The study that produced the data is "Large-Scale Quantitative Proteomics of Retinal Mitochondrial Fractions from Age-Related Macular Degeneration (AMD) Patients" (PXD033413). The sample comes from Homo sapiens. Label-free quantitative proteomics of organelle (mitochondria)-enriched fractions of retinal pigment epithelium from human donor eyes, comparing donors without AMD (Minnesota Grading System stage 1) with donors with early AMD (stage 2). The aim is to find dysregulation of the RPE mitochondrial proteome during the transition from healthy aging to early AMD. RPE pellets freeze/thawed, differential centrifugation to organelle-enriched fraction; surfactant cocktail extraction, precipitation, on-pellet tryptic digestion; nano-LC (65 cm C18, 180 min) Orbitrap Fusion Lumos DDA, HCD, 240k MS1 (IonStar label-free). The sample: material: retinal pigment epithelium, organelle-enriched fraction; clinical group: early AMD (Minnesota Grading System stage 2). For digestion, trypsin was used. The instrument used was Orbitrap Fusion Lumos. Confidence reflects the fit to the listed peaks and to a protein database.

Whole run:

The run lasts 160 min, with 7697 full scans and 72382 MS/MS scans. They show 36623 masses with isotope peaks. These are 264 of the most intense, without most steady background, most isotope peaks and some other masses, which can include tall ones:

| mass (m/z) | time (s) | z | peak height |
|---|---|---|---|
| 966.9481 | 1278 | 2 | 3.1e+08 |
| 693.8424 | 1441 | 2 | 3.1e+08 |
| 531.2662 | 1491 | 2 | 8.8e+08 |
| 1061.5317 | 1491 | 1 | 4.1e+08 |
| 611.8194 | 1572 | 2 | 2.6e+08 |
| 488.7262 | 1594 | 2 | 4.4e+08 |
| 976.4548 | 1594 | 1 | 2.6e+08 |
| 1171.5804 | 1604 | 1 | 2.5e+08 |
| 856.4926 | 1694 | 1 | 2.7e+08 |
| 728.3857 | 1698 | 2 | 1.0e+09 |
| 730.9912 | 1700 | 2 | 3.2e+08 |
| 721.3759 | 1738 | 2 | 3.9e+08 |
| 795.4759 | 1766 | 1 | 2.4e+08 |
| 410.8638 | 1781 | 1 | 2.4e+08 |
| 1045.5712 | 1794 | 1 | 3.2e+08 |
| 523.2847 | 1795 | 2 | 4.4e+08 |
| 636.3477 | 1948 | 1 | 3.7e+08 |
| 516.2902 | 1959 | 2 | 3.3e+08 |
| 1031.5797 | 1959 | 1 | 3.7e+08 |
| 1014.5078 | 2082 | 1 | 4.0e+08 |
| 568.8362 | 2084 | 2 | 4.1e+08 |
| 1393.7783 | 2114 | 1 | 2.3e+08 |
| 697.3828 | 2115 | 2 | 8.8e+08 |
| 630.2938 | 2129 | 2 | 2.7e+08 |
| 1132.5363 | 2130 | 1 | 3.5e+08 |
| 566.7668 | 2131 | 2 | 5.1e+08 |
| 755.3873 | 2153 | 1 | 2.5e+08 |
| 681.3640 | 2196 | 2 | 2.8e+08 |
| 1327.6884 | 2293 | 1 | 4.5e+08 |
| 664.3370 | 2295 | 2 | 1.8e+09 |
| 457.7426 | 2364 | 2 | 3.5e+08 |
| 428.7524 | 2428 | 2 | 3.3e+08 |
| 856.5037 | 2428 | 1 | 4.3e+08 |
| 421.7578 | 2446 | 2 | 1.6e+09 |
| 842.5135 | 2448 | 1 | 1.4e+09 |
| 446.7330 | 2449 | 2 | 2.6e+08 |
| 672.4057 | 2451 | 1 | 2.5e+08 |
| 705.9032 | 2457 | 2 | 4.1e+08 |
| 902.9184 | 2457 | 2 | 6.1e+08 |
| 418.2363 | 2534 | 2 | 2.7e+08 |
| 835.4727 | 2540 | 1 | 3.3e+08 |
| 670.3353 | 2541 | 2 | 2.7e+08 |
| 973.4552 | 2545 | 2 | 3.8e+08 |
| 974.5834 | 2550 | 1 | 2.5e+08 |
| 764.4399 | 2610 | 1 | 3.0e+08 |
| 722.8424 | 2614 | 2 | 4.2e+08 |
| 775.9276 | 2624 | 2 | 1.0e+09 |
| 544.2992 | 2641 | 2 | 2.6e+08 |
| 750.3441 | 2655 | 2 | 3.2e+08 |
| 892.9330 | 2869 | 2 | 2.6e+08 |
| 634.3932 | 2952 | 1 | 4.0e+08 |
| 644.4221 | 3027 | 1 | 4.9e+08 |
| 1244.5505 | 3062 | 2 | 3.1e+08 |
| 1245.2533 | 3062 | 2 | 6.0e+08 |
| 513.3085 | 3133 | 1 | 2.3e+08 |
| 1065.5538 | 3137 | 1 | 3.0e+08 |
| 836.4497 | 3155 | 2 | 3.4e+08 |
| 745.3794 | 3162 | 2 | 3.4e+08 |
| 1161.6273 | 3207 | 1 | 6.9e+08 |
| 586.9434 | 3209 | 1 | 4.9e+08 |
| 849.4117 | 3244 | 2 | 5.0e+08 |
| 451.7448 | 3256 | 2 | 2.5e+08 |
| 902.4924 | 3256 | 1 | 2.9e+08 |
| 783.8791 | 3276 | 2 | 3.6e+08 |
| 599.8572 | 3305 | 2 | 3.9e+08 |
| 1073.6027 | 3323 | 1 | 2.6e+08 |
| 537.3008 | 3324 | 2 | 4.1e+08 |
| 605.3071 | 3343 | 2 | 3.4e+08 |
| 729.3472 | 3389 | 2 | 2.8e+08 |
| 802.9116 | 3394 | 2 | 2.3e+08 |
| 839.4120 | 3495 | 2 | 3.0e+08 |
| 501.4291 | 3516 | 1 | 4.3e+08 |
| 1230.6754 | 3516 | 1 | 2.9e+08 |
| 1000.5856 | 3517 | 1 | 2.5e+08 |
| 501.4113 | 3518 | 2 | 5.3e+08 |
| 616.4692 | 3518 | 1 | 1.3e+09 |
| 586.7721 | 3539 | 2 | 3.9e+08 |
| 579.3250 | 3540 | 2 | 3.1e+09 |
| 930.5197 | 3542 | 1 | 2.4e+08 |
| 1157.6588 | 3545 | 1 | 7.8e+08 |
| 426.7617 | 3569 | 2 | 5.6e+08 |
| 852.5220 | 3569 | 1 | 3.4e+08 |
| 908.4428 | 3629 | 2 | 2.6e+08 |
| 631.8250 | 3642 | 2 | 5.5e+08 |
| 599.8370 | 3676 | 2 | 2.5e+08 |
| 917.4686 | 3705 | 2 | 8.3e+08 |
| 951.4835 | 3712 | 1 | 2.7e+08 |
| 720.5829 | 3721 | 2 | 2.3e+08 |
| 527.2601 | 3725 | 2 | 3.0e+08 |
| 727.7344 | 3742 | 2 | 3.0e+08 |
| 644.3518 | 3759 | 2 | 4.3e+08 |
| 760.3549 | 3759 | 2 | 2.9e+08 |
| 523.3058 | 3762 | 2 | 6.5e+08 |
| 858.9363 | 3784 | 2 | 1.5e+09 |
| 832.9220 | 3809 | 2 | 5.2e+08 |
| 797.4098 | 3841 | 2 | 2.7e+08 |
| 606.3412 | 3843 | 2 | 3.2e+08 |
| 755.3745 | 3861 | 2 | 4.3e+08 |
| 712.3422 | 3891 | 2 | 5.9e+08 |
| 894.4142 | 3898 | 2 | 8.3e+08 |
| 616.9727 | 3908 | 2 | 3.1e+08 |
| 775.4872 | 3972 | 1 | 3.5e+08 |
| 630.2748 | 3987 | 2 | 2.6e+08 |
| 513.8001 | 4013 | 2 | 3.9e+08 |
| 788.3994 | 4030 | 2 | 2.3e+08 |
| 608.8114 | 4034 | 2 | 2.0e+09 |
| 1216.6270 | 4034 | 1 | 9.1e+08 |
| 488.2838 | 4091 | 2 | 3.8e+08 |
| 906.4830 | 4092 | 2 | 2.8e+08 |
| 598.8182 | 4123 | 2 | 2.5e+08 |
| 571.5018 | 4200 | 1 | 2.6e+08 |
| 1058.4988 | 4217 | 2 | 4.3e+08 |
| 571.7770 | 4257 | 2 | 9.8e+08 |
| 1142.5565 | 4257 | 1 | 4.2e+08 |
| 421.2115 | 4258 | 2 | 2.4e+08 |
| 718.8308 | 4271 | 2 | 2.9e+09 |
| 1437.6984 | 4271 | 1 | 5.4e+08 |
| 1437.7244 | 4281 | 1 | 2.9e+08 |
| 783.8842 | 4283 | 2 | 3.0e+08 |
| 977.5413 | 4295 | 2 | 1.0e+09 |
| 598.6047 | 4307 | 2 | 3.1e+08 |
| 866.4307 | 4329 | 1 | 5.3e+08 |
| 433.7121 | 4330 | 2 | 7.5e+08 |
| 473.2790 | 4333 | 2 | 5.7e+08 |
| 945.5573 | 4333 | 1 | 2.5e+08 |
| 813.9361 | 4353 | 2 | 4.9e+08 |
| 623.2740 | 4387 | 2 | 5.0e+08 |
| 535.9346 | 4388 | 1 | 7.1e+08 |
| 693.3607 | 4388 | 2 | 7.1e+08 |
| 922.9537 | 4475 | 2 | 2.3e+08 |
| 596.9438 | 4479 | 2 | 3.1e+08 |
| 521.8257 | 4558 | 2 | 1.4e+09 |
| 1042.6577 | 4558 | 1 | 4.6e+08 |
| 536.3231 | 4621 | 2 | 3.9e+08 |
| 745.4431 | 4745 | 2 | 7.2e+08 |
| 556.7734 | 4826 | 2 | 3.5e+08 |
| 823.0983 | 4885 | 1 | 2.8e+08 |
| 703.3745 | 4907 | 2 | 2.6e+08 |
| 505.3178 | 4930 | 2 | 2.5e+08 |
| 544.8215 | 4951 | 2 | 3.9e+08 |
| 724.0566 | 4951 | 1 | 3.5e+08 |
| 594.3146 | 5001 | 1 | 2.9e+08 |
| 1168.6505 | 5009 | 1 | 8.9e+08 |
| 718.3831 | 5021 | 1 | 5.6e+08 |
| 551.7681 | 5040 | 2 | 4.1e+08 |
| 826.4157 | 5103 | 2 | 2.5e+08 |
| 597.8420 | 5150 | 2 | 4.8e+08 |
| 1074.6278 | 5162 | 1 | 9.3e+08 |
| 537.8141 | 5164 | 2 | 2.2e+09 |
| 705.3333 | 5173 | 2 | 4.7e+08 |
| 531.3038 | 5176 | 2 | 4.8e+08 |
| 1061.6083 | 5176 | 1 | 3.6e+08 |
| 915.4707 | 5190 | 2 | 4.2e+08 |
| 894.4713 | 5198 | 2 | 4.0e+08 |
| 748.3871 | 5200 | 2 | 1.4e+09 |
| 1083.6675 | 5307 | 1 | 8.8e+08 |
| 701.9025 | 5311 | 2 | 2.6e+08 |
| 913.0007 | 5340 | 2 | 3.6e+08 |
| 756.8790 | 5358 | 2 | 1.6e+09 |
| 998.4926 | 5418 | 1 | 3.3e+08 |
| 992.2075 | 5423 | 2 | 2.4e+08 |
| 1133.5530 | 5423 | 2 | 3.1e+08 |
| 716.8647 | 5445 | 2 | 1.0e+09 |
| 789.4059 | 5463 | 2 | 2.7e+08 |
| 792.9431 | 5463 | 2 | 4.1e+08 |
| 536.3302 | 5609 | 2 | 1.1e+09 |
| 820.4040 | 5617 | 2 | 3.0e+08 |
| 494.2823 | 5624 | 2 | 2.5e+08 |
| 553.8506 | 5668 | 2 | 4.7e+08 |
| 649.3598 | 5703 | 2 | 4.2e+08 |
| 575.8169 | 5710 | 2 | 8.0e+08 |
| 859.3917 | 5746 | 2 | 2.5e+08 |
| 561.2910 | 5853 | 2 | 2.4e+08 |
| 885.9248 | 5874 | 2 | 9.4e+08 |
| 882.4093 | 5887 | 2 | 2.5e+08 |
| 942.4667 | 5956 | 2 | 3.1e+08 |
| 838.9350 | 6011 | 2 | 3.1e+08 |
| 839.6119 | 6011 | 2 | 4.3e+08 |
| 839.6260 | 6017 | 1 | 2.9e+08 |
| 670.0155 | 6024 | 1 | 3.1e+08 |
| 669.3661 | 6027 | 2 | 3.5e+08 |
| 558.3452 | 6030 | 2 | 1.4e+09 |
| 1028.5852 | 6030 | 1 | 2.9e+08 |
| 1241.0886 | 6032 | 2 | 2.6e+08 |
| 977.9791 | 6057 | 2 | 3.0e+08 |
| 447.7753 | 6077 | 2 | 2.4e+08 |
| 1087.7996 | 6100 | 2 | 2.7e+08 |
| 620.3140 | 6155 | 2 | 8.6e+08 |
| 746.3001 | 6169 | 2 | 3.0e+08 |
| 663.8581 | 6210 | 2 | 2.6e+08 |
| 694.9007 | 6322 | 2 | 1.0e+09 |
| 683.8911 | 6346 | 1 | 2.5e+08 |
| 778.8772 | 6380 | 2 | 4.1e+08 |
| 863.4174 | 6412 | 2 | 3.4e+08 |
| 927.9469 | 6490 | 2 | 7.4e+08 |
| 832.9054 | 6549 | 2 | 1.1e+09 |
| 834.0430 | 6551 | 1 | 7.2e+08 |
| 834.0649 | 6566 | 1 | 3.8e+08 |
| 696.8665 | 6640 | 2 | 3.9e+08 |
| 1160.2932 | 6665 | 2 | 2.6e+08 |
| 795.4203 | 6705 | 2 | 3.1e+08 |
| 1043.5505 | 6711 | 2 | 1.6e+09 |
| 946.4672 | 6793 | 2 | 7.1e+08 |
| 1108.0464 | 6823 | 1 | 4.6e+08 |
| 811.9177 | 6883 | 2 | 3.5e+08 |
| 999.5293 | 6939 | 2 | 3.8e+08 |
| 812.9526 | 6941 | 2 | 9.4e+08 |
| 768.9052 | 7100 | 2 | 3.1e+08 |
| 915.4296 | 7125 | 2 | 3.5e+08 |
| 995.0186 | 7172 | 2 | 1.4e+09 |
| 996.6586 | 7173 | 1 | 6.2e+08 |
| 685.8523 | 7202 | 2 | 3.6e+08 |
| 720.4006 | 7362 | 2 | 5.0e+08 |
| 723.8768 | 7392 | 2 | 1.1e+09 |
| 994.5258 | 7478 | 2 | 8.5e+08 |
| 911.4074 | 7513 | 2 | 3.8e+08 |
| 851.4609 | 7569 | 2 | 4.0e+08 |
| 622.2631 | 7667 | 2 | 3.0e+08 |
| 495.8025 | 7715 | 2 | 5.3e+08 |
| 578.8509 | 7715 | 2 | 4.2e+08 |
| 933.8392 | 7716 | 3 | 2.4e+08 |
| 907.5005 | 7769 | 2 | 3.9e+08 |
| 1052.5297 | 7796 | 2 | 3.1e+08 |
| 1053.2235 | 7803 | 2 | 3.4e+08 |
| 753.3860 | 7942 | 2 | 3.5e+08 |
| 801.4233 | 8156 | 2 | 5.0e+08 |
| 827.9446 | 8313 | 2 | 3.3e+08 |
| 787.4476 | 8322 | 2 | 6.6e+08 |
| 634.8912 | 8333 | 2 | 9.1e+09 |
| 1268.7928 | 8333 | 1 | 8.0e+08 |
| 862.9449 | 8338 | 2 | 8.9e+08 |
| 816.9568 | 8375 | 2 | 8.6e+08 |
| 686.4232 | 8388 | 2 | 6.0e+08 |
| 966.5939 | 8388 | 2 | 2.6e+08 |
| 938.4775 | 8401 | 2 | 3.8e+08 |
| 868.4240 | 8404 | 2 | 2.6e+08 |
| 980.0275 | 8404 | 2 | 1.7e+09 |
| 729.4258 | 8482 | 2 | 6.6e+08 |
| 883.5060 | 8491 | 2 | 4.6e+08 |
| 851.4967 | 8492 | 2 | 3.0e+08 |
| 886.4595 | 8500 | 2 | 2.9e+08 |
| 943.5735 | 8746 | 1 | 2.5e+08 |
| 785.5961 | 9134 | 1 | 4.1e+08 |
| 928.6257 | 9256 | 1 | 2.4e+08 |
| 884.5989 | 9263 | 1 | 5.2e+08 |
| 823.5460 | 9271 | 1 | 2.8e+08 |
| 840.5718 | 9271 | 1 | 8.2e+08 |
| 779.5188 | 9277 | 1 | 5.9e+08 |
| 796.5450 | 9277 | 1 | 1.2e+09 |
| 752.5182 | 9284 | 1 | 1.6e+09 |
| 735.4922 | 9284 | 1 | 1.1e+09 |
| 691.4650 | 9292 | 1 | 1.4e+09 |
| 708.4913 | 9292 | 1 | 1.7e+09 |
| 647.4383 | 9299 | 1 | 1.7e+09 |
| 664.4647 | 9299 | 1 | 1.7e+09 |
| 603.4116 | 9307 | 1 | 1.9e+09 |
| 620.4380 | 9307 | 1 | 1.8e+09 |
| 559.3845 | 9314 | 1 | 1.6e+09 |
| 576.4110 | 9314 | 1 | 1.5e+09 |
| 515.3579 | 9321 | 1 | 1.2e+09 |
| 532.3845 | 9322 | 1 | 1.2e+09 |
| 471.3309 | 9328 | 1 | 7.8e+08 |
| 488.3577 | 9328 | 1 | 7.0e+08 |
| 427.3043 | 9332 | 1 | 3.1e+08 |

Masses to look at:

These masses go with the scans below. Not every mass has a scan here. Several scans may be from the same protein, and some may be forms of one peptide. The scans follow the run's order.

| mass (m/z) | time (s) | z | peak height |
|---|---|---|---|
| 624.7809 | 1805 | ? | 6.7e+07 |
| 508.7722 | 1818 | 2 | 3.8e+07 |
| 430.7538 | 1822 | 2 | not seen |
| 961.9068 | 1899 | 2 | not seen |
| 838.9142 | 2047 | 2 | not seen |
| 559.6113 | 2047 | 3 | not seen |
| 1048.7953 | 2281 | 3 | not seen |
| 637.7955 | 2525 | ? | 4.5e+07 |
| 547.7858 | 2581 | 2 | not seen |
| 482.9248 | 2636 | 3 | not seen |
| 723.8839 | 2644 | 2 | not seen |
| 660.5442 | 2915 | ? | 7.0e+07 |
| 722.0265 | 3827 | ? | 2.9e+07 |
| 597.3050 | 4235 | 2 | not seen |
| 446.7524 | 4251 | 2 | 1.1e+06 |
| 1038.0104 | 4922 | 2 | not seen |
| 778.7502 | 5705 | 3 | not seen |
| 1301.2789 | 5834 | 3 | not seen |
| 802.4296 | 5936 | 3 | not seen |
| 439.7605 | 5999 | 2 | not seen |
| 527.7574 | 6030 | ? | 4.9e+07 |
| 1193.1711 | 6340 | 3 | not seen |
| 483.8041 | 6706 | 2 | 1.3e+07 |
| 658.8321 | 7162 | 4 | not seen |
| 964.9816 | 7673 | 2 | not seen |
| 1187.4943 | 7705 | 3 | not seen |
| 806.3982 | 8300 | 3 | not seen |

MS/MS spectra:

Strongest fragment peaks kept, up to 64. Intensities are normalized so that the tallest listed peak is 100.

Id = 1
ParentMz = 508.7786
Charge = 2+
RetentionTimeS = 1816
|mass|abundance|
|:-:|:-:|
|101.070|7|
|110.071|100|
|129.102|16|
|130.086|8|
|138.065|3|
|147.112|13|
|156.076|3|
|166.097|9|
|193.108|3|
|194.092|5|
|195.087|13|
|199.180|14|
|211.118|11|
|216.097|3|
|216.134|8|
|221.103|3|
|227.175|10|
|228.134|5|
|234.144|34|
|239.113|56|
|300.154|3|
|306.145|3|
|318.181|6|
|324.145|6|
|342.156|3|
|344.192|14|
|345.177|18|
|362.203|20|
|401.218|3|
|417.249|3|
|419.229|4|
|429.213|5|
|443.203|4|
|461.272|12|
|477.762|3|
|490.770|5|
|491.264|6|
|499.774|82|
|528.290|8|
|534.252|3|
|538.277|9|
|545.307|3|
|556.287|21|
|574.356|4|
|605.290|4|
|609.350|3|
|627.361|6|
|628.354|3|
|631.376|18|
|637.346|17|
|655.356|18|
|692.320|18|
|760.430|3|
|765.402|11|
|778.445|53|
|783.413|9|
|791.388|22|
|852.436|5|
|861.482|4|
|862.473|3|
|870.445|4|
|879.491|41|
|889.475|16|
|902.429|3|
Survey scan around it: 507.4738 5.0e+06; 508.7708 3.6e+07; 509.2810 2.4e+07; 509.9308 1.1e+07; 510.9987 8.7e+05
Sequence: HTFGLVQSK (confident, 99%)
From: Transmembrane protein 205 (TMEM205, Q6UW68)
What each peak is: 101.070: imm(Q), 110.071: imm(H), 129.102: y1-H2O, 130.086: y1-NH3, 147.112: y1, 211.118: a2, 216.097: int(QS), 216.134: y2-H2O, 221.103: b2-H2O, 228.134: int(VQ), 234.144: y2, 239.113: b2, 306.145: int(TFG), 318.181: int(FGL), 344.192: y3-H2O, 345.177: y3-NH3, 362.203: y3, 417.249: int(FGLV), 419.229: int(TFGL), 443.203: b4, 461.272: y4, 499.774: precursor-H2O++, 528.290: a5, 538.277: b5-H2O, 556.287: b5, 574.356: y5, 627.361: a6, 631.376: y6, 637.346: b6-H2O, 655.356: b6, 760.430: y7-H2O, 765.402: b7-H2O, 778.445: y7, 783.413: b7, 852.436: b8-H2O, 861.482: y8-H2O, 862.473: y8-NH3, 870.445: b8, 879.491: y8

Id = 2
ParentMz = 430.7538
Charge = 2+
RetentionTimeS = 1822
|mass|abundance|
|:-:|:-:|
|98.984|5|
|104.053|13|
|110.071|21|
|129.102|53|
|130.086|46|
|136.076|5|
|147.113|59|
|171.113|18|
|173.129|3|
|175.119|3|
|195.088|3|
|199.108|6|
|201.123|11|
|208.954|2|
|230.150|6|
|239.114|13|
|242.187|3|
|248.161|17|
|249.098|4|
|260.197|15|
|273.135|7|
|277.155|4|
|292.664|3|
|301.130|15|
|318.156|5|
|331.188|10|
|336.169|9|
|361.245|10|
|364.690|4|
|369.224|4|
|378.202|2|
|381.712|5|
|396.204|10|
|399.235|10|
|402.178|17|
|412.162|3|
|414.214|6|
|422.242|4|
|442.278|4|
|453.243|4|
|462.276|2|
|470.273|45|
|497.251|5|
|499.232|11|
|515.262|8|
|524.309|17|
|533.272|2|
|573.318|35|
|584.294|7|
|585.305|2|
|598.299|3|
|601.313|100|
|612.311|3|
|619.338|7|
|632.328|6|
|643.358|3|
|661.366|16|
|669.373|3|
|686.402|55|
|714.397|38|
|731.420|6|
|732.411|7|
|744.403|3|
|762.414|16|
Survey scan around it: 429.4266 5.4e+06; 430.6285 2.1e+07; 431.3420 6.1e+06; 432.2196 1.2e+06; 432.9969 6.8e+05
Sequence: RLEAMLK (fairly confident, 95%)
From: Kinectin (KTN1, Q86UP2)
What each peak is: 104.053: imm(M), 129.102: y1-H2O, 130.086: y1-NH3, 147.113: y1, 242.187: y2-H2O, 260.197: y2, 399.235: b3, 422.242: precursor-NH3++, 442.278: a4, 453.243: b4-NH3, 462.276: y4, 470.273: b4, 573.318: a5, 601.313: b5, 686.402: a6, 714.397: b6

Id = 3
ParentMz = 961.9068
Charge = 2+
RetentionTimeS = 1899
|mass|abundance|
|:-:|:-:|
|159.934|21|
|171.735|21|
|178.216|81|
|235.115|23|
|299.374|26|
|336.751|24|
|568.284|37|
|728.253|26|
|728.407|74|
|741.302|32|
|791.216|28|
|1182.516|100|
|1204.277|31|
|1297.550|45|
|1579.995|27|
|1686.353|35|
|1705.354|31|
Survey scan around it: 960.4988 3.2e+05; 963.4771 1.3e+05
Sequence: NLC[Carbamidomethyl]THDPTTC[Carbamidomethyl]SFQEGR (tentative, 60%)
From: Plexin-A2 (PLXNA2, O75051), if the peptide is right
What each peak is: 741.302: b6, 1182.516: y10, 1297.550: y11

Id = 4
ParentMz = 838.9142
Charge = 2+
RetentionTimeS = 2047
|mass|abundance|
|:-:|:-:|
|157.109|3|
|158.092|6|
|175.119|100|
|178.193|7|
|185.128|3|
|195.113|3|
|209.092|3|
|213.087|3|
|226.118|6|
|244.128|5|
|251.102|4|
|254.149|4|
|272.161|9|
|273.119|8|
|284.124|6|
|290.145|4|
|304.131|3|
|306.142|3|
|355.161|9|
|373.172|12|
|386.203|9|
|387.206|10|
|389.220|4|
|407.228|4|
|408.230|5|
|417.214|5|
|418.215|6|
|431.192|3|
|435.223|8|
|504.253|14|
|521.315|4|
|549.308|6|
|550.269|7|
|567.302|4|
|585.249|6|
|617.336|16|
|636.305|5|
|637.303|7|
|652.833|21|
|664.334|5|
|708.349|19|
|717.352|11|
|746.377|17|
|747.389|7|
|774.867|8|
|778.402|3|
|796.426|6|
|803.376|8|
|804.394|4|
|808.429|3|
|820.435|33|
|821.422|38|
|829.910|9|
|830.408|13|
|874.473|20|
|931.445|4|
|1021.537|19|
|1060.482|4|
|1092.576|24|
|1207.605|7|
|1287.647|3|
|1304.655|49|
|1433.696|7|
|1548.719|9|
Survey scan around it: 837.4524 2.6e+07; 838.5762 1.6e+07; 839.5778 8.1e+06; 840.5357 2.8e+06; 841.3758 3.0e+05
Sequence: KDEPDAFKELGTGNR (confident, 99%)
From: Prolyl 4-hydroxylase subunit alpha-1 (P4HA1, P13674)
What each peak is: 157.109: y1-H2O, 158.092: y1-NH3, 175.119: y1, 213.087: int(PD), 226.118: b2-H2O, 244.128: b2, 254.149: int(LGT-H2O), 272.161: int(LGT), 273.119: int(TGN), 284.124: int(PDA), 355.161: b3-H2O, 373.172: b3, 431.192: int(PDAF), 504.253: y5, 585.249: b5, 617.336: y6, 652.833: y12++, 708.349: y13-H2O++, 717.352: y13++, 746.377: y7, 774.867: y14++, 829.910: precursor-H2O++, 830.408: precursor-NH3++, 874.473: y8, 931.445: b8, 1021.537: y9, 1060.482: b9, 1092.576: y10, 1207.605: y11, 1304.655: y12, 1433.696: y13, 1548.719: y14

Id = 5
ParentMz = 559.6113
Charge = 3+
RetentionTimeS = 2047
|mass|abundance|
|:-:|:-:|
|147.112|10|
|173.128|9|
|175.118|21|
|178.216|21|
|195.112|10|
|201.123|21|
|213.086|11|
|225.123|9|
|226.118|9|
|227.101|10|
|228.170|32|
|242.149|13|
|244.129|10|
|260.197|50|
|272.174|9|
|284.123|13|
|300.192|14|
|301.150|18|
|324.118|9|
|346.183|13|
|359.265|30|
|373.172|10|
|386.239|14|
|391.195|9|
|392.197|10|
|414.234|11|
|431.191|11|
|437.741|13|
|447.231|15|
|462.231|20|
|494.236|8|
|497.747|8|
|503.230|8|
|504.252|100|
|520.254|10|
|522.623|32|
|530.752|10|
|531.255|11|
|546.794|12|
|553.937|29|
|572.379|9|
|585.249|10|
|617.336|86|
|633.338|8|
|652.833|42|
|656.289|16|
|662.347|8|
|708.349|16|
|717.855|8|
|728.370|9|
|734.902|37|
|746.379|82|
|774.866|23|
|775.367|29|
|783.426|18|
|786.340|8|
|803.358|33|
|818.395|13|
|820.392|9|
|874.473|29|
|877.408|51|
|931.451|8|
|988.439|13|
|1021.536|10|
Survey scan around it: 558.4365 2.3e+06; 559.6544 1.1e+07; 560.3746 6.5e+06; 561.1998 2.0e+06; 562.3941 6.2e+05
Same neutral mass as scan 4, in a different charge state and at about the same time. Recurring here: that scan's y1, y5, y6, y7, y8, y9, y12++ and y14++.
Sequence: KDEPDAFKELGTGNR (confident, 99%)
From: Prolyl 4-hydroxylase subunit alpha-1 (P4HA1, P13674)
What each peak is: 175.118: y1, 213.086: int(PD), 226.118: b2-H2O, 227.101: b2-NH3, 244.129: b2, 284.123: b5-H2O++, 346.183: y3, 373.172: b3, 431.191: int(PDAF), 437.741: y8++, 447.231: y4, 504.252: y5, 530.752: b9++, 531.255: b9++ isotope, 546.794: y10++, 553.937: precursor-NH3+++, 585.249: b5, 617.336: y6, 652.833: y12++, 656.289: b6, 708.349: y13-H2O++, 728.370: y7-H2O, 746.379: y7, 774.866: y14++, 775.367: a7, 803.358: b7, 874.473: y8, 931.451: b8, 1021.536: y9

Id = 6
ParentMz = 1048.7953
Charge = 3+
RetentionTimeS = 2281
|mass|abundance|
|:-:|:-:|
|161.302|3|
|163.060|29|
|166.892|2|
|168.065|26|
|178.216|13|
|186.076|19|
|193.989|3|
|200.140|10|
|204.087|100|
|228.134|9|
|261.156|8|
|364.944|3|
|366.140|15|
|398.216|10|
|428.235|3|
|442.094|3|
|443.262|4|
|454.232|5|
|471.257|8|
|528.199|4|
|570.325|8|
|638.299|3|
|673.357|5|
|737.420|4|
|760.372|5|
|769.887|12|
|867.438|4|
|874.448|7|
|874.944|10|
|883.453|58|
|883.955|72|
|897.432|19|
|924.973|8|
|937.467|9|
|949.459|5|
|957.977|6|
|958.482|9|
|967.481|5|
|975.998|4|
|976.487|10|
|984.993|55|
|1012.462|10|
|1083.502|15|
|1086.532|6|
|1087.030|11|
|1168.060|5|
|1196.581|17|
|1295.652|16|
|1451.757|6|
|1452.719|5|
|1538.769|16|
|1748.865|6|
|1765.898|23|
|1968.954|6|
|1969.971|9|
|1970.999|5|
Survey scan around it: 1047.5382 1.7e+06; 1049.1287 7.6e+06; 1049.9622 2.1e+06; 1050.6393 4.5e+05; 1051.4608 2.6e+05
Sequence: N[Glycan:HexNAc2Hex6]ISGVVLADHSGAFHNK (fairly confident, 90%)
From: Nicastrin (NCSTN, Q92542)
What each peak is: 168.065: HexNAc-2H2O, 186.076: HexNAc-H2O, 200.140: a2, 204.087: HexNAc, 228.134: b2, 261.156: y2, 366.140: HexHexNAc, 398.216: y3, 443.262: a5, 454.232: b5-NH3, 471.257: b5, 570.325: b6, 737.420: b8-NH3, 760.372: y7, 769.887: y15++, 883.453: Y0++, 883.955: Y0++ isotope, 897.432: y8, 984.993: Y1++, 1012.462: y9, 1083.502: y10, 1086.532: Y2++, 1087.030: Y2++ isotope, 1196.581: y11, 1295.652: y12, 1538.769: y15, 1765.898: Y0

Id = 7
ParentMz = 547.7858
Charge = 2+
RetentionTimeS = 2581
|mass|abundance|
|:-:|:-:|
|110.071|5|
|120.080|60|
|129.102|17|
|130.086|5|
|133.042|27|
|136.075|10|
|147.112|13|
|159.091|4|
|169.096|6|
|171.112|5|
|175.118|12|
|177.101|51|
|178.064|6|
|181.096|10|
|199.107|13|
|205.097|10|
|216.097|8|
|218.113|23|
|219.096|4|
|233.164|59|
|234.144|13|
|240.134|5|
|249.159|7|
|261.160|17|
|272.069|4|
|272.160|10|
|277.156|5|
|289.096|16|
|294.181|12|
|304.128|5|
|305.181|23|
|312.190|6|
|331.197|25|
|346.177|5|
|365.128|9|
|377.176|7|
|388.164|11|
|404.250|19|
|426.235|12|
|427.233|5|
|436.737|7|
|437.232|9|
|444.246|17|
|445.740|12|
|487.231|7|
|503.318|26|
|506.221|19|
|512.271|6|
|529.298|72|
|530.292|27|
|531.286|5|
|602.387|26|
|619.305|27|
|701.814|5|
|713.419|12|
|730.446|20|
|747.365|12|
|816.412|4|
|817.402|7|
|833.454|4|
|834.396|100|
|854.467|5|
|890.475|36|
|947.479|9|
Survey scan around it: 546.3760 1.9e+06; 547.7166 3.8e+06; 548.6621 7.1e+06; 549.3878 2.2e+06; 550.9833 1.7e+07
Sequence: GFC[Carbamidomethyl]QVVVASK (confident, 99%)
From: Solute carrier family 12 member 4 (SLC12A4, Q9UP95)
What each peak is: 120.080: imm(F), 129.102: y1-H2O, 130.086: y1-NH3, 133.042: imm(C(cam)), 147.112: y1, 177.101: a2, 205.097: b2, 234.144: y2, 305.181: y3, 365.128: b3, 388.164: int(C[Carbamidomethyl]QV), 404.250: y4, 436.737: y8-H2O++, 437.232: y8-NH3++, 445.740: y8++, 487.231: int(C[Carbamidomethyl]QVV), 503.318: y5, 602.387: y6, 713.419: y7-NH3, 730.446: y7, 890.475: y8
Likely interfering peptide: FLSQIESDR (2+, m/z 547.78): 175.118: y1, 261.160: b2, 377.176: y3, 506.221: y4, 619.305: y5, 747.365: y6, 834.396: y7, 947.479: y8

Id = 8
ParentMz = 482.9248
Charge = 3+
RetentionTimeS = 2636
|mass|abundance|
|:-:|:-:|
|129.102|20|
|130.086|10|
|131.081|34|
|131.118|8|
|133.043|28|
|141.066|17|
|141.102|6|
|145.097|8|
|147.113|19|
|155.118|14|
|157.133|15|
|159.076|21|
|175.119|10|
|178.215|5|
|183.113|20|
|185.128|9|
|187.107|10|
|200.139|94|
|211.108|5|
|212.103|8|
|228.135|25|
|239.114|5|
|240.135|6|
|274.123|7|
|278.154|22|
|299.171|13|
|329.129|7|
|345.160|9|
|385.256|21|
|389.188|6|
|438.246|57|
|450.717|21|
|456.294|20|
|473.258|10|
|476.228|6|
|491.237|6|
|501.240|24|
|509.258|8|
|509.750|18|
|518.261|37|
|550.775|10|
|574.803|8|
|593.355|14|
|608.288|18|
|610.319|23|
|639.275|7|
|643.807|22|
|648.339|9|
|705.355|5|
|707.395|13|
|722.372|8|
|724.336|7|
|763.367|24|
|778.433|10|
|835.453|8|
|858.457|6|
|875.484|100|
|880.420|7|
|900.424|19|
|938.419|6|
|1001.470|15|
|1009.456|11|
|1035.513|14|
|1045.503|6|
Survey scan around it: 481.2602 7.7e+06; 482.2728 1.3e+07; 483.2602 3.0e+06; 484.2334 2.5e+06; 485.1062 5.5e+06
Sequence: NLALC[Carbamidomethyl]PANHAPLR (confident, 99%)
From: Catenin beta-1 (CTNNB1, P35222)
What each peak is: 133.043: imm(C(cam)), 157.133: int(LA-CO), 175.119: y1, 185.128: int(LA), 200.139: a2, 211.108: b2-NH3, 228.135: b2, 274.123: int(LC[Carbamidomethyl]), 299.171: b3, 329.129: int(C[Carbamidomethyl]PA), 345.160: int(ALC[Carbamidomethyl]), 385.256: y3, 438.246: y8++, 456.294: y4, 491.237: int(PANHA), 509.750: y9-NH3++, 518.261: y9++, 574.803: y10++, 593.355: y5, 610.319: y11++, 707.395: y6, 722.372: b7-H2O, 778.433: y7, 858.457: y8-NH3, 875.484: y8, 1035.513: y9
Likely interfering peptide: GTADVTHDLQEMK (3+, m/z 482.23): 147.113: y1, 159.076: b2, 278.154: y2, 648.339: y5, 763.367: y6, 900.424: y7, 1001.470: y8

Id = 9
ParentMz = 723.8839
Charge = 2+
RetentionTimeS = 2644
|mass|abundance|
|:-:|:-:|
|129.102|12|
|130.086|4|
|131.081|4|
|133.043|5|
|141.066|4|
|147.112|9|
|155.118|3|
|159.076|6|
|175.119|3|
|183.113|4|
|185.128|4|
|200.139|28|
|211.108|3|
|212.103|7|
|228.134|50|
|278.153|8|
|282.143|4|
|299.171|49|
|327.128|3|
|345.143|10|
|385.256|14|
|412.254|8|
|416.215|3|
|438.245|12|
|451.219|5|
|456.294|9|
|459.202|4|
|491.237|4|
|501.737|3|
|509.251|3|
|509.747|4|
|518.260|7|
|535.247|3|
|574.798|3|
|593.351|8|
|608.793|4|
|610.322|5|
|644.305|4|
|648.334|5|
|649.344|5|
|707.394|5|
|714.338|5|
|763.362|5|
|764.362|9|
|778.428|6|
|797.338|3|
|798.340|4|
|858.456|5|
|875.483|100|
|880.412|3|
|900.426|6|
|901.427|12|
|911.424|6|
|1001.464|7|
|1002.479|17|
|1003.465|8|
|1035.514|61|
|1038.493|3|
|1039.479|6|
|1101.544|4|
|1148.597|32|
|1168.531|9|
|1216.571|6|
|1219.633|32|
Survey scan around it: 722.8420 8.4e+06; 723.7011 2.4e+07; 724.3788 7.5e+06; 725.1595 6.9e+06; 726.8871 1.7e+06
The same neutral mass as scan 8, at another charge and at about the same time. Recurring here: scan 8's y6, y7, y8, y8++, y9, y9++, y10++ and y11++.
Sequence: NLALC[Carbamidomethyl]PANHAPLR (confident, 99%)
From: Catenin beta-1 (CTNNB1, P35222)
What each peak is: 133.043: imm(C(cam)), 175.119: y1, 185.128: int(LA), 200.139: a2, 211.108: b2-NH3, 228.134: b2, 282.143: b3-NH3, 299.171: b3, 385.256: y3, 412.254: b4, 438.245: y8++, 456.294: y4, 491.237: int(PANHA), 509.747: y9-NH3++, 518.260: y9++, 574.798: y10++, 593.351: y5, 610.322: y11++, 707.394: y6, 778.428: y7, 858.456: y8-NH3, 875.483: y8, 1035.514: y9, 1148.597: y10, 1219.633: y11
Likely interfering peptide: GTADVTHDLQEMK (2+, m/z 722.84): 147.112: y1, 159.076: b2, 278.153: y2, 345.143: b4, 648.334: y5, 763.362: y6, 797.338: b8, 900.426: y7, 1001.464: y8

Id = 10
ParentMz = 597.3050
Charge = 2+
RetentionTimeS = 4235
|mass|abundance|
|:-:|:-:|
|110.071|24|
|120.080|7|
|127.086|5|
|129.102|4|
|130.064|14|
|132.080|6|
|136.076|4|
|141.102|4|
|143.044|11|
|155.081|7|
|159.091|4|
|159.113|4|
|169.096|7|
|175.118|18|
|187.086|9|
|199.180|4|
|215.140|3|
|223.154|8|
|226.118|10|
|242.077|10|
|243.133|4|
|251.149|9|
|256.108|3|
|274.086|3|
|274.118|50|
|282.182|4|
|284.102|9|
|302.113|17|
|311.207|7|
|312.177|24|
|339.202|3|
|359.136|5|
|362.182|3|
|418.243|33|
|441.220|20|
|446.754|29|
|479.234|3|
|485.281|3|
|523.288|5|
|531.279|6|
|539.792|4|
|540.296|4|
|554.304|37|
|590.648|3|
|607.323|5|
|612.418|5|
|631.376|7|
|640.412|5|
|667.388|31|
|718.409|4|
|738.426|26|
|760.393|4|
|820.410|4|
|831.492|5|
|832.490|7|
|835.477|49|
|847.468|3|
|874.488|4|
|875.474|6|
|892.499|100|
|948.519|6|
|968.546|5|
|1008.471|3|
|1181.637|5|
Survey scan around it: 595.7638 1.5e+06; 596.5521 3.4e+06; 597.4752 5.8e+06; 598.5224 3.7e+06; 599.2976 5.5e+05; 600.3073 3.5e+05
Sequence: DWGPALLEHR (confident, 99%)
From: Sodium- and chloride-dependent glycine transporter 1 (SLC6A9, P48067)
What each peak is: 110.071: imm(H), 127.086: int(GP-CO), 141.102: int(PA-CO), 155.081: int(GP), 159.091: imm(W), 169.096: int(PA), 175.118: y1, 215.140: int(LE-CO), 226.118: int(GPA), 243.133: int(LE), 274.118: a2, 282.182: int(PAL), 284.102: b2-H2O, 302.113: b2, 312.177: y2, 339.202: int(GPAL), 359.136: b3, 418.243: y7++, 441.220: y3, 446.754: y8++, 531.279: y9-NH3++, 539.792: y9++, 540.296: y9++ isotope, 554.304: y4, 667.388: y5, 738.426: y6, 835.477: y7, 874.488: y8-H2O, 875.474: y8-NH3, 892.499: y8

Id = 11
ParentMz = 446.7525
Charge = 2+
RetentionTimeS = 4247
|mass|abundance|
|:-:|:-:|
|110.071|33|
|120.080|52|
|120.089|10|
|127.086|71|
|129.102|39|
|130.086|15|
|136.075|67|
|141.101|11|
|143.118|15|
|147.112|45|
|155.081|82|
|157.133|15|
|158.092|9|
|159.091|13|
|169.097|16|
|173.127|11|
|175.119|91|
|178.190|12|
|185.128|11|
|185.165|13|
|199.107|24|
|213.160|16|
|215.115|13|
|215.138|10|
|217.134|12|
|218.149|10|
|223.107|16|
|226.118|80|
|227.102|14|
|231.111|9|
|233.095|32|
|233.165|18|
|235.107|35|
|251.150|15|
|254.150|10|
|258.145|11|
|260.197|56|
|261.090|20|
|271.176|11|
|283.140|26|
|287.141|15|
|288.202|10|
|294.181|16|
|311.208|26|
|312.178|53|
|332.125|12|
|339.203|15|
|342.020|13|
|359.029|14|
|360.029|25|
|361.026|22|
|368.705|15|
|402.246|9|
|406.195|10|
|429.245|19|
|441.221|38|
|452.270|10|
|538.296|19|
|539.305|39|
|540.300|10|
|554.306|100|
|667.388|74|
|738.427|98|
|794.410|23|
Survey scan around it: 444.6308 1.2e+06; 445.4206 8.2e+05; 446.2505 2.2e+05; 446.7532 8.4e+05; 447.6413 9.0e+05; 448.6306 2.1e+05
Compared with scan 10, the neutral mass is about 301.10 Da lighter. Recurring here: that scan's y1, y2, y3, y4, y5 and y6.
Sequence: GPALLEHR (confident, 99%)
From: Sodium- and chloride-dependent glycine transporter 1 (SLC6A9, P48067)
What each peak is: 110.071: imm(H), 127.086: a2, 141.101: int(PA-CO), 155.081: b2, 157.133: int(AL-CO), 158.092: y1-NH3, 169.097: int(PA), 175.119: y1, 185.128: int(AL), 226.118: b3, 311.208: a4, 312.178: y2, 339.203: b4, 441.221: y3, 554.306: y4, 667.388: y5, 738.427: y6

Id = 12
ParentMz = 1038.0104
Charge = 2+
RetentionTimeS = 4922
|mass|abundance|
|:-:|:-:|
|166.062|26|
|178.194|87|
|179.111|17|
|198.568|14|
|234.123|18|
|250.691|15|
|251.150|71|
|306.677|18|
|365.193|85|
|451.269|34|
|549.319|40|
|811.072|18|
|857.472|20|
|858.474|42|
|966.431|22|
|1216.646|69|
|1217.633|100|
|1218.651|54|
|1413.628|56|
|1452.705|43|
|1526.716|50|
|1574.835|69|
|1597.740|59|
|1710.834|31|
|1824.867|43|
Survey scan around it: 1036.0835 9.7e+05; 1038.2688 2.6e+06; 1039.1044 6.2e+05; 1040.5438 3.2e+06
Sequence: IHNLALNC[Carbamidomethyl]C[Carbamidomethyl]TQLADLYR (fairly confident, 90%)
From: Protein transport protein Sec24C (SEC24C, P53992)
What each peak is: 251.150: b2, 365.193: b3, 451.269: y3, 549.319: b5, 1413.628: y11, 1526.716: y12, 1597.740: y13, 1710.834: y14, 1824.867: y15

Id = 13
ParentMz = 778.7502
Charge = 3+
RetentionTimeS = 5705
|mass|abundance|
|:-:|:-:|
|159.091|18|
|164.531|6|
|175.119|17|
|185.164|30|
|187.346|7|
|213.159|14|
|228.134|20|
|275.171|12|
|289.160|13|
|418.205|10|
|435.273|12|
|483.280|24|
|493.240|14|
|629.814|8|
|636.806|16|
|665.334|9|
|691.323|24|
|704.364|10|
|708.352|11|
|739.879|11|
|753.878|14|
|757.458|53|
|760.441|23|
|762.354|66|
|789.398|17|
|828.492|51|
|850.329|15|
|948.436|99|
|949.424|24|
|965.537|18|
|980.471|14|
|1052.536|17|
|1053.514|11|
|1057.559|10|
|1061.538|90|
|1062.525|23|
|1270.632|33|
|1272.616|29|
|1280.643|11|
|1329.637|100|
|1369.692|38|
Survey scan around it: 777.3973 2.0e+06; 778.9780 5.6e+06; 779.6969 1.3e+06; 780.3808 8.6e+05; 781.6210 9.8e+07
Sequence: VLSAEQLRDEEVHAGLGELLR (fairly confident, 90%)
From: Serpin H1 (SERPINH1, P50454)
What each peak is: 175.119: y1, 185.164: a2, 213.159: b2, 228.134: int(GLG), 483.280: y9++, 753.878: b13++, 757.458: y7, 789.398: b14++, 828.492: y8, 965.537: y9, 1052.536: y19-H2O++, 1061.538: y19++, 1270.632: b11, 1369.692: b12

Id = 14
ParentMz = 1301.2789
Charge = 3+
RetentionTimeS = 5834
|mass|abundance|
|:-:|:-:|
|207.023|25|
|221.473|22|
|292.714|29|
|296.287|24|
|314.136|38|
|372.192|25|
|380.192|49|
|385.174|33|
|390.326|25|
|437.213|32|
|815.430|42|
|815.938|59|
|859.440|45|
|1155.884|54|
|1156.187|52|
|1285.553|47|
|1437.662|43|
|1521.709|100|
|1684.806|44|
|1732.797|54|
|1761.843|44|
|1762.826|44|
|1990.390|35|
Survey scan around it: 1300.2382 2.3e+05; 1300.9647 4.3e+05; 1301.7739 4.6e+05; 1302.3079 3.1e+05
Sequence: no reliable match

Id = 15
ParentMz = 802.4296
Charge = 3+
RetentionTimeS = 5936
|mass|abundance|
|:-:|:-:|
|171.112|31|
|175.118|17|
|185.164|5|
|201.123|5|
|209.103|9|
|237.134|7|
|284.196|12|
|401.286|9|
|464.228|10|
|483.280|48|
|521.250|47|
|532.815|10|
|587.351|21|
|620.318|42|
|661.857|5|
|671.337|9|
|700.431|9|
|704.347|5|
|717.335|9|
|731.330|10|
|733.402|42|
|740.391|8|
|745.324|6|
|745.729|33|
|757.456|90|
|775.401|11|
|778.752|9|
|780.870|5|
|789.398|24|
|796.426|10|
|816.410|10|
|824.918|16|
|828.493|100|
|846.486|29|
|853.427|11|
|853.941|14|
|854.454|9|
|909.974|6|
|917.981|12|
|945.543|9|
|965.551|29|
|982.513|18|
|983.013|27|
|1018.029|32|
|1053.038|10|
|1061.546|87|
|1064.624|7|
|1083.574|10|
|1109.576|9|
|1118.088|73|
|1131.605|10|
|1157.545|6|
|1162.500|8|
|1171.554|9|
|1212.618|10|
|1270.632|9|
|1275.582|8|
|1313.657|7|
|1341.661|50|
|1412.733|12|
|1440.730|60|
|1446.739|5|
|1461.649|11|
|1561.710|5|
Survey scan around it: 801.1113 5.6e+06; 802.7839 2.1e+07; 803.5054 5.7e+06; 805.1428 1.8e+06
Compared with scan 13, the neutral mass is about 71.04 Da heavier. Shared peaks include scan 13's y1, y7, y8, y9, y9++ and y19++. Moved by the same mass, divided by the ion's charge: that scan's b2 to 284.196 (b3 here), b11 to 1341.661 (b12 here), b12 to 1440.730 (b13 here), b13++ to 789.398 (b14++ here), b14++ to 824.918 (b15++ here).
Sequence: AVLSAEQLRDEEVHAGLGELLR (confident, 99%)
From: Serpin H1 (SERPINH1, P50454)
What each peak is: 171.112: b2, 175.118: y1, 201.123: int(LS), 209.103: int(HA), 237.134: int(VH), 284.196: b3, 401.286: y3, 483.280: y9++, 532.815: y10++, 587.351: y5, 661.857: y12++, 671.337: b12++, 700.431: y6, 745.729: y20+++, 757.456: y7, 778.752: y21+++, 789.398: b14++, 796.426: precursor-H2O+++, 816.410: b15-NH3++, 824.918: b15++, 828.493: y8, 853.427: b16++, 909.974: b17++, 965.551: y9, 982.513: y17++, 983.013: y17++ isotope, 1018.029: y18++, 1053.038: y19-NH3++, 1061.546: y19++, 1064.624: y10, 1083.574: b10, 1109.576: y20-NH3++, 1118.088: y20++, 1212.618: b11, 1341.661: b12, 1412.733: a13, 1440.730: b13
Likely interfering peptide: AMQDAEVSKSDIGEVILVGGMTR (3+, m/z 802.74): 464.228: y4, 521.250: y5, 620.318: y6, 733.402: y7, 846.486: y8, 1162.500: b11, 1275.582: b12, 1461.649: b14

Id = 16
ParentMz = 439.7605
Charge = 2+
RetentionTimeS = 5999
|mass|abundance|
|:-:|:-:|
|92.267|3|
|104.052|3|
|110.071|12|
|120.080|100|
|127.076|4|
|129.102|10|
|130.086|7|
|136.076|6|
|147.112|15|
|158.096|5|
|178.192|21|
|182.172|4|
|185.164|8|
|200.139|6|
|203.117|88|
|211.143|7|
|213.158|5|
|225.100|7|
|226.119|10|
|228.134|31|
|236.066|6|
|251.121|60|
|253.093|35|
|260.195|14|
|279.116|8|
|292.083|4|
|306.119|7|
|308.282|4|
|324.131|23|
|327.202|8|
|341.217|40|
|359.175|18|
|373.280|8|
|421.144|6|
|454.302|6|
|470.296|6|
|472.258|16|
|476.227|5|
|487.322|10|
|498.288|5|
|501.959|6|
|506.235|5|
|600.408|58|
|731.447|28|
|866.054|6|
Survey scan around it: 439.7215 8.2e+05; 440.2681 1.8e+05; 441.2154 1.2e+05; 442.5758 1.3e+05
Sequence: FMINLLK (confident, 99%)
From: Protein VAC14 homolog (VAC14, Q08AM6)
What each peak is: 104.052: imm(M), 120.080: imm(F), 129.102: y1-H2O, 130.086: y1-NH3, 147.112: y1, 200.139: int(IN-CO), 228.134: int(IN), 251.121: a2, 260.195: y2, 279.116: b2, 341.217: int(INL), 359.175: int(MIN), 373.280: y3, 454.302: int(INLL), 470.296: y4-NH3, 472.258: int(MINL), 487.322: y4, 600.408: y5, 731.447: y6

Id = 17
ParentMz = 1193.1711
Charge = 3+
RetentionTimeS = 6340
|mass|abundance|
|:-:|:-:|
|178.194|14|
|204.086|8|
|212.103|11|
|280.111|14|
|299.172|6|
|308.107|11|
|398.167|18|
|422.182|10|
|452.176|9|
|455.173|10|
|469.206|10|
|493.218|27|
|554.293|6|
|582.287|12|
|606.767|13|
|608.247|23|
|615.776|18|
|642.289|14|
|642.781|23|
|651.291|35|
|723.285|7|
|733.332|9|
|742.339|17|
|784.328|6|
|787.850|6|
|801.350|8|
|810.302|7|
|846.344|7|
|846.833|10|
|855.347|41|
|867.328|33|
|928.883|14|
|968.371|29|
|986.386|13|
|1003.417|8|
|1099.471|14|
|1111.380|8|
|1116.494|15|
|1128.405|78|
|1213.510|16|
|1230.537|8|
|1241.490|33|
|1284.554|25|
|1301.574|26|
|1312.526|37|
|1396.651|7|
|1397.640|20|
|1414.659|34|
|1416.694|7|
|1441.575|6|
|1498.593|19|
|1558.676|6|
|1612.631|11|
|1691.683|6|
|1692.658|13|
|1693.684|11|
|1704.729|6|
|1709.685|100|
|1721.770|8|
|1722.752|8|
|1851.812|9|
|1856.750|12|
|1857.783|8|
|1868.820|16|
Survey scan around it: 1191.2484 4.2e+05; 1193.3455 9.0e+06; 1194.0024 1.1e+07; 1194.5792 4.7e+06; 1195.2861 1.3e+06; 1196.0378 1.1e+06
Sequence: QTFTGHESDINAIC[Carbamidomethyl]FFPNGEAIC[Carbamidomethyl]TGSDDASC[Carbamidomethyl]R (confident, 99%)
From: Guanine nucleotide-binding protein G(I)/G(S)/G(T) subunit beta-3 (GNB3, P16520)
What each peak is: 212.103: b2-H2O, 280.111: int(C[Carbamidomethyl]F-CO), 299.172: int(INA), 308.107: int(C[Carbamidomethyl]F), 398.167: int(PNGE), 422.182: y3, 455.173: int(C[Carbamidomethyl]FF), 469.206: int(PNGEA), 493.218: y4, 582.287: int(PNGEAI), 606.767: b11-H2O++, 608.247: y5, 615.776: b11++, 642.289: b12-H2O++, 642.781: b12-NH3++, 651.291: b12++, 784.328: b7-NH3, 787.850: b14++, 801.350: b7, 810.302: y7, 846.344: y16-H2O++, 846.833: y16-NH3++, 855.347: y16++, 867.328: y8, 928.883: y17++, 968.371: y9, 986.386: b9-NH3, 1003.417: b9, 1099.471: b10-NH3, 1111.380: y10-NH3, 1116.494: b10, 1128.405: y10, 1213.510: b11-NH3, 1230.537: b11, 1241.490: y11, 1284.554: b12-NH3, 1301.574: b12, 1312.526: y12, 1396.651: b13-H2O, 1397.640: b13-NH3, 1414.659: b13, 1441.575: y13, 1498.593: y14, 1612.631: y15, 1691.683: y16-H2O, 1692.658: y16-NH3, 1693.684: b31-NH3++, 1704.729: b15-NH3, 1709.685: y16, 1721.770: b15, 1851.812: b16-NH3, 1856.750: y17, 1868.820: b16

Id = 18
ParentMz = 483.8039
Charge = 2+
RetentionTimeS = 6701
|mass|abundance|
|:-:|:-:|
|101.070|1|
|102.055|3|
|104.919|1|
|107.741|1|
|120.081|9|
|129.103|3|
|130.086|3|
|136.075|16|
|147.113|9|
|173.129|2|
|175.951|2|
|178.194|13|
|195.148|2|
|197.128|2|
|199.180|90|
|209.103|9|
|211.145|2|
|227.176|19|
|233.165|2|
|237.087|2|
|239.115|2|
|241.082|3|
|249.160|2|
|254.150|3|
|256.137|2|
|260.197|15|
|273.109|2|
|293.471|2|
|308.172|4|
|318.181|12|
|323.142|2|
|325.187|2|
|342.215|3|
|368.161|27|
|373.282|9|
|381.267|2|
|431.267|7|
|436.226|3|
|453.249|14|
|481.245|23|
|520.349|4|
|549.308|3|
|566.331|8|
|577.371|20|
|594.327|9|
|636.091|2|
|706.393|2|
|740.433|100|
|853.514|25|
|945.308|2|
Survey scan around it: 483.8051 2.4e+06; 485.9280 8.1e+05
Sequence: LLYGFLIK (confident, 99%)
From: Nicastrin (NCSTN, Q92542)
What each peak is: 120.081: imm(F), 129.103: y1-H2O, 130.086: y1-NH3, 136.075: imm(Y), 147.113: y1, 199.180: a2, 227.176: b2, 260.197: y2, 318.181: int(GFL), 368.161: int(YGF), 373.282: y3, 431.267: int(GFLI), 481.245: int(LYGF), 520.349: y4, 566.331: a5, 577.371: y5, 594.327: b5, 740.433: y6, 853.514: y7

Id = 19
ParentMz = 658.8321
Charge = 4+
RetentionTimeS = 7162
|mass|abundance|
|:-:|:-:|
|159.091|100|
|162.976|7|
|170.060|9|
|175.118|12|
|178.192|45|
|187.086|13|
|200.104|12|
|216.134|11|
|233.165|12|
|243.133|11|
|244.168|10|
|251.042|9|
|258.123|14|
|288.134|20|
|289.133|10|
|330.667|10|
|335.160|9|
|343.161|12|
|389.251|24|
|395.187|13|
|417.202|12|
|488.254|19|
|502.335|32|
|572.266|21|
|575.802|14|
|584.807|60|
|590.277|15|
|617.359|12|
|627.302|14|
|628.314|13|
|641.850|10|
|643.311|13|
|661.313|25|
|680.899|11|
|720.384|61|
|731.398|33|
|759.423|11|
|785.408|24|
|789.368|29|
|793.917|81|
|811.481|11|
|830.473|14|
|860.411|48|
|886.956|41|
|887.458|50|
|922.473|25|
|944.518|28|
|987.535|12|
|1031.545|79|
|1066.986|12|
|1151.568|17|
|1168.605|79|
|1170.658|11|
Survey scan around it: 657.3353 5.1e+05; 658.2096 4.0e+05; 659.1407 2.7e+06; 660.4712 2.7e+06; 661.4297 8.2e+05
Sequence: SKDSATAQAWFSAIHSNVNDLLTR (confident, 99%)
From: Beta-1-syntrophin (SNTB1, Q13884)
What each peak is: 159.091: imm(W), 175.118: y1, 200.104: int(AQ), 216.134: b2, 258.123: int(AW), 343.161: int(NDL), 389.251: y3, 395.187: b8++, 502.335: y4, 572.266: b6-H2O, 575.802: y10-H2O++, 584.807: y10++, 590.277: b6, 617.359: y5, 643.311: b7-H2O, 661.313: b7, 720.384: y13++, 731.398: y6, 785.408: y14-NH3++, 789.368: b8, 793.917: y14++, 830.473: y7, 860.411: b9, 886.956: y15++, 887.458: y15++ isotope, 922.473: y16++, 944.518: y8, 1031.545: y9, 1151.568: y21++, 1168.605: y10

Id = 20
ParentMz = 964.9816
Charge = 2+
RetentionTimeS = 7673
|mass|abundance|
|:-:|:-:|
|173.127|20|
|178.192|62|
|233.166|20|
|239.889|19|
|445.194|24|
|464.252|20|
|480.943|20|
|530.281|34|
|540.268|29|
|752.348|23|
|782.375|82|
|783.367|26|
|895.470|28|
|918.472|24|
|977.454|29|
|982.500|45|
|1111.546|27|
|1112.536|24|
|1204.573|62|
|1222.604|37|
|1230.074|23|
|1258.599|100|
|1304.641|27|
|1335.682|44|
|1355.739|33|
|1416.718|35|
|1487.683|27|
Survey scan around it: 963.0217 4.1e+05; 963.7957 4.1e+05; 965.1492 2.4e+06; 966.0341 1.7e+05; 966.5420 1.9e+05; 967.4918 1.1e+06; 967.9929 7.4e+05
Sequence: SLEDLIFESLPENASHK (fairly confident, 90%)
From: Arginyl-tRNA--protein transferase 1 (ATE1, O95260)
What each peak is: 173.127: a2, 445.194: b4, 540.268: b5-H2O, 782.375: y7, 895.470: y8, 982.500: y9, 1111.546: y10, 1258.599: y11

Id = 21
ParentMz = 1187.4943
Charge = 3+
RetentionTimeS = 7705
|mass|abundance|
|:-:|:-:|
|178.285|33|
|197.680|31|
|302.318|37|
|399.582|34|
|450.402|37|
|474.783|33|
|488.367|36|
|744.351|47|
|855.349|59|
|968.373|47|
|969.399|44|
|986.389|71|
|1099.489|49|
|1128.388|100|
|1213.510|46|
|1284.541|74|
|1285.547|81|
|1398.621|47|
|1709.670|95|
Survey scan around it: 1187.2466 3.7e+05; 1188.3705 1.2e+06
Compared with scan 17, this peptide measures about 17.03 Da lighter. The peaks in common include scan 17's y9, y10, y16 and y16++. Moved by the same mass: that scan's b9 to 986.389, b10 to 1099.489, b11 to 1213.510, b12 to 1284.541.
Sequence: [Gln->pyro-Glu]-QTFTGHESDINAIC[Carbamidomethyl]FFPNGEAIC[Carbamidomethyl]TGSDDASC[Carbamidomethyl]R (tentative, 60%)
From: Guanine nucleotide-binding protein G(I)/G(S)/G(T) subunit beta-3 (GNB3, P16520), if the peptide is right
What each peak is: 855.349: y16++, 968.373: y9, 986.389: b9, 1099.489: b10, 1128.388: y10, 1213.510: b11, 1284.541: b12, 1285.547: b12 isotope, 1709.670: y16

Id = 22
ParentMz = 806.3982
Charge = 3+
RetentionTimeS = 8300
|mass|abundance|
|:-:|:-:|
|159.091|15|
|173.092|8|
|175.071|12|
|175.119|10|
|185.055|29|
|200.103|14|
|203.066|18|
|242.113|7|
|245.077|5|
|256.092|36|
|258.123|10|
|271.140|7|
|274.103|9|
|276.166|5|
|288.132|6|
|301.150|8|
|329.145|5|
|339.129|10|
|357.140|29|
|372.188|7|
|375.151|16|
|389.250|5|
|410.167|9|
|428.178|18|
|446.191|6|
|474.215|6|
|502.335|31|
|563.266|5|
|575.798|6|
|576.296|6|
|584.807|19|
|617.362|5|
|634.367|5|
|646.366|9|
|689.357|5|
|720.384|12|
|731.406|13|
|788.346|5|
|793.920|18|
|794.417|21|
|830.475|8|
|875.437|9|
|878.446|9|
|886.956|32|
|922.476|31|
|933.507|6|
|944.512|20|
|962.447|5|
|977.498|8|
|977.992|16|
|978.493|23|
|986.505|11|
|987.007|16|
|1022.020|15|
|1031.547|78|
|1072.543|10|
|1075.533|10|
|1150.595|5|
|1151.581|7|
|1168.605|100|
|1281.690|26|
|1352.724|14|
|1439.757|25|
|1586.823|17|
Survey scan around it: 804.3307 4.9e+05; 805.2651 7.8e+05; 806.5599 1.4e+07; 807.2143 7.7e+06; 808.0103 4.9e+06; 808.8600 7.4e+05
Relative to scan 19, the neutral mass is about 215.13 Da lighter. Recurring here: scan 19's y9, y10, y10++, y13++, y14++, y15++, y16++ and y21++. Shifted by that mass: that scan's b6 to 375.151 (b4 here), b7 to 446.191 (b5 here).
Sequence: DSATAQAWFSAIHSNVNDLLTR (confident, 99%)
From: Beta-1-syntrophin (SNTB1, Q13884)
What each peak is: 159.091: imm(W), 173.092: int(AT), 175.071: a2, 175.119: y1, 185.055: b2-H2O, 200.103: int(AQ), 203.066: b2, 256.092: b3-H2O, 258.123: int(AW), 271.140: int(AQA), 274.103: b3, 276.166: y2, 301.150: int(TAQ), 329.145: int(VND), 357.140: b4-H2O, 372.188: int(ATAQ), 375.151: b4, 389.250: y3, 428.178: b5-H2O, 446.191: b5, 502.335: y4, 575.798: y10-H2O++, 576.296: y10-NH3++, 584.807: y10++, 617.362: y5, 720.384: y13++, 731.406: y6, 793.920: y14++, 794.417: y14++ isotope, 830.475: y7, 878.446: y15-NH3++, 886.956: y15++, 922.476: y16++, 944.512: y8, 977.498: y17-H2O++, 977.992: y17-NH3++, 978.493: y17-NH3++ isotope, 986.505: y17++, 987.007: y17++ isotope, 1022.020: y18++, 1031.547: y9, 1072.543: y19++, 1150.595: y10-H2O, 1151.581: y21++, 1168.605: y10, 1281.690: y11, 1352.724: y12, 1439.757: y13, 1586.823: y14

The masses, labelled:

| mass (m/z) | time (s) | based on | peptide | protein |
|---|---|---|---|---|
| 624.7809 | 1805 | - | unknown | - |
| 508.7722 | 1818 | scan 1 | HTFGLVQSK | TMEM205 |
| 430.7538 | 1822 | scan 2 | RLEAMLK | KTN1 |
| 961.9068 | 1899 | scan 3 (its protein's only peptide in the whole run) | NLC[Carbamidomethyl]THDPTTC[Carbamidomethyl]SFQEGR (uncertain) | PLXNA2, if the peptide is right (rests on one peptide) |
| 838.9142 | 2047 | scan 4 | KDEPDAFKELGTGNR | P4HA1 |
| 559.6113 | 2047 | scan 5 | KDEPDAFKELGTGNR | P4HA1 |
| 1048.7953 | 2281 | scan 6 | N[Glycan:HexNAc2Hex6]ISGVVLADHSGAFHNK | NCSTN |
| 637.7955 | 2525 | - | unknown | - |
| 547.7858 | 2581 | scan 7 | GFC[Carbamidomethyl]QVVVASK | SLC12A4 |
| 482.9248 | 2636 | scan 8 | NLALC[Carbamidomethyl]PANHAPLR | CTNNB1 |
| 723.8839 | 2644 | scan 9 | NLALC[Carbamidomethyl]PANHAPLR | CTNNB1 |
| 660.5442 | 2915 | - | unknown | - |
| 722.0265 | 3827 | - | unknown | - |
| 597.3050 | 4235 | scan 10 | DWGPALLEHR | SLC6A9 |
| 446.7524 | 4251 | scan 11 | GPALLEHR | SLC6A9 |
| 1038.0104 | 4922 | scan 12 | IHNLALNC[Carbamidomethyl]C[Carbamidomethyl]TQLADLYR | SEC24C |
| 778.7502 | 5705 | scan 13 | VLSAEQLRDEEVHAGLGELLR | SERPINH1 |
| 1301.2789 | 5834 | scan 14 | unknown | - |
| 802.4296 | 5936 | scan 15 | AVLSAEQLRDEEVHAGLGELLR | SERPINH1 |
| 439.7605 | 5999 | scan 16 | FMINLLK | VAC14 |
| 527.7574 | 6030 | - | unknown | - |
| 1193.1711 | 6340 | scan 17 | QTFTGHESDINAIC[Carbamidomethyl]FFPNGEAIC[Carbamidomethyl]TGSDDASC[Carbamidomethyl]R | GNB3 |
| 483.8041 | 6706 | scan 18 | LLYGFLIK | NCSTN |
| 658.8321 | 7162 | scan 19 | SKDSATAQAWFSAIHSNVNDLLTR | SNTB1 |
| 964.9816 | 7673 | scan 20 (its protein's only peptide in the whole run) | SLEDLIFESLPENASHK | ATE1 (rests on one peptide) |
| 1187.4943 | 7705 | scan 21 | [Gln->pyro-Glu]-QTFTGHESDINAIC[Carbamidomethyl]FFPNGEAIC[Carbamidomethyl]TGSDDASC[Carbamidomethyl]R (uncertain) | GNB3, if the peptide is right |
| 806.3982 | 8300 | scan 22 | DSATAQAWFSAIHSNVNDLLTR | SNTB1 |

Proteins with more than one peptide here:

- Scans 6 and 18: 2 peptides of Nicastrin (NCSTN, Q92542). These scans cover residues 435-451 and 521-528 of its 709 residues.
- Scans 10 and 11: 2 peptides of Sodium- and chloride-dependent glycine transporter 1 (SLC6A9, P48067). These scans cover residues 653-662 of its 706 residues.
- Scans 13 and 15: 2 peptides of Serpin H1 (SERPINH1, P50454). These scans cover residues 95-116 of its 418 residues.
- Scans 19 and 22: 2 peptides of Beta-1-syntrophin (SNTB1, Q13884). These scans cover residues 280-303 of its 538 residues.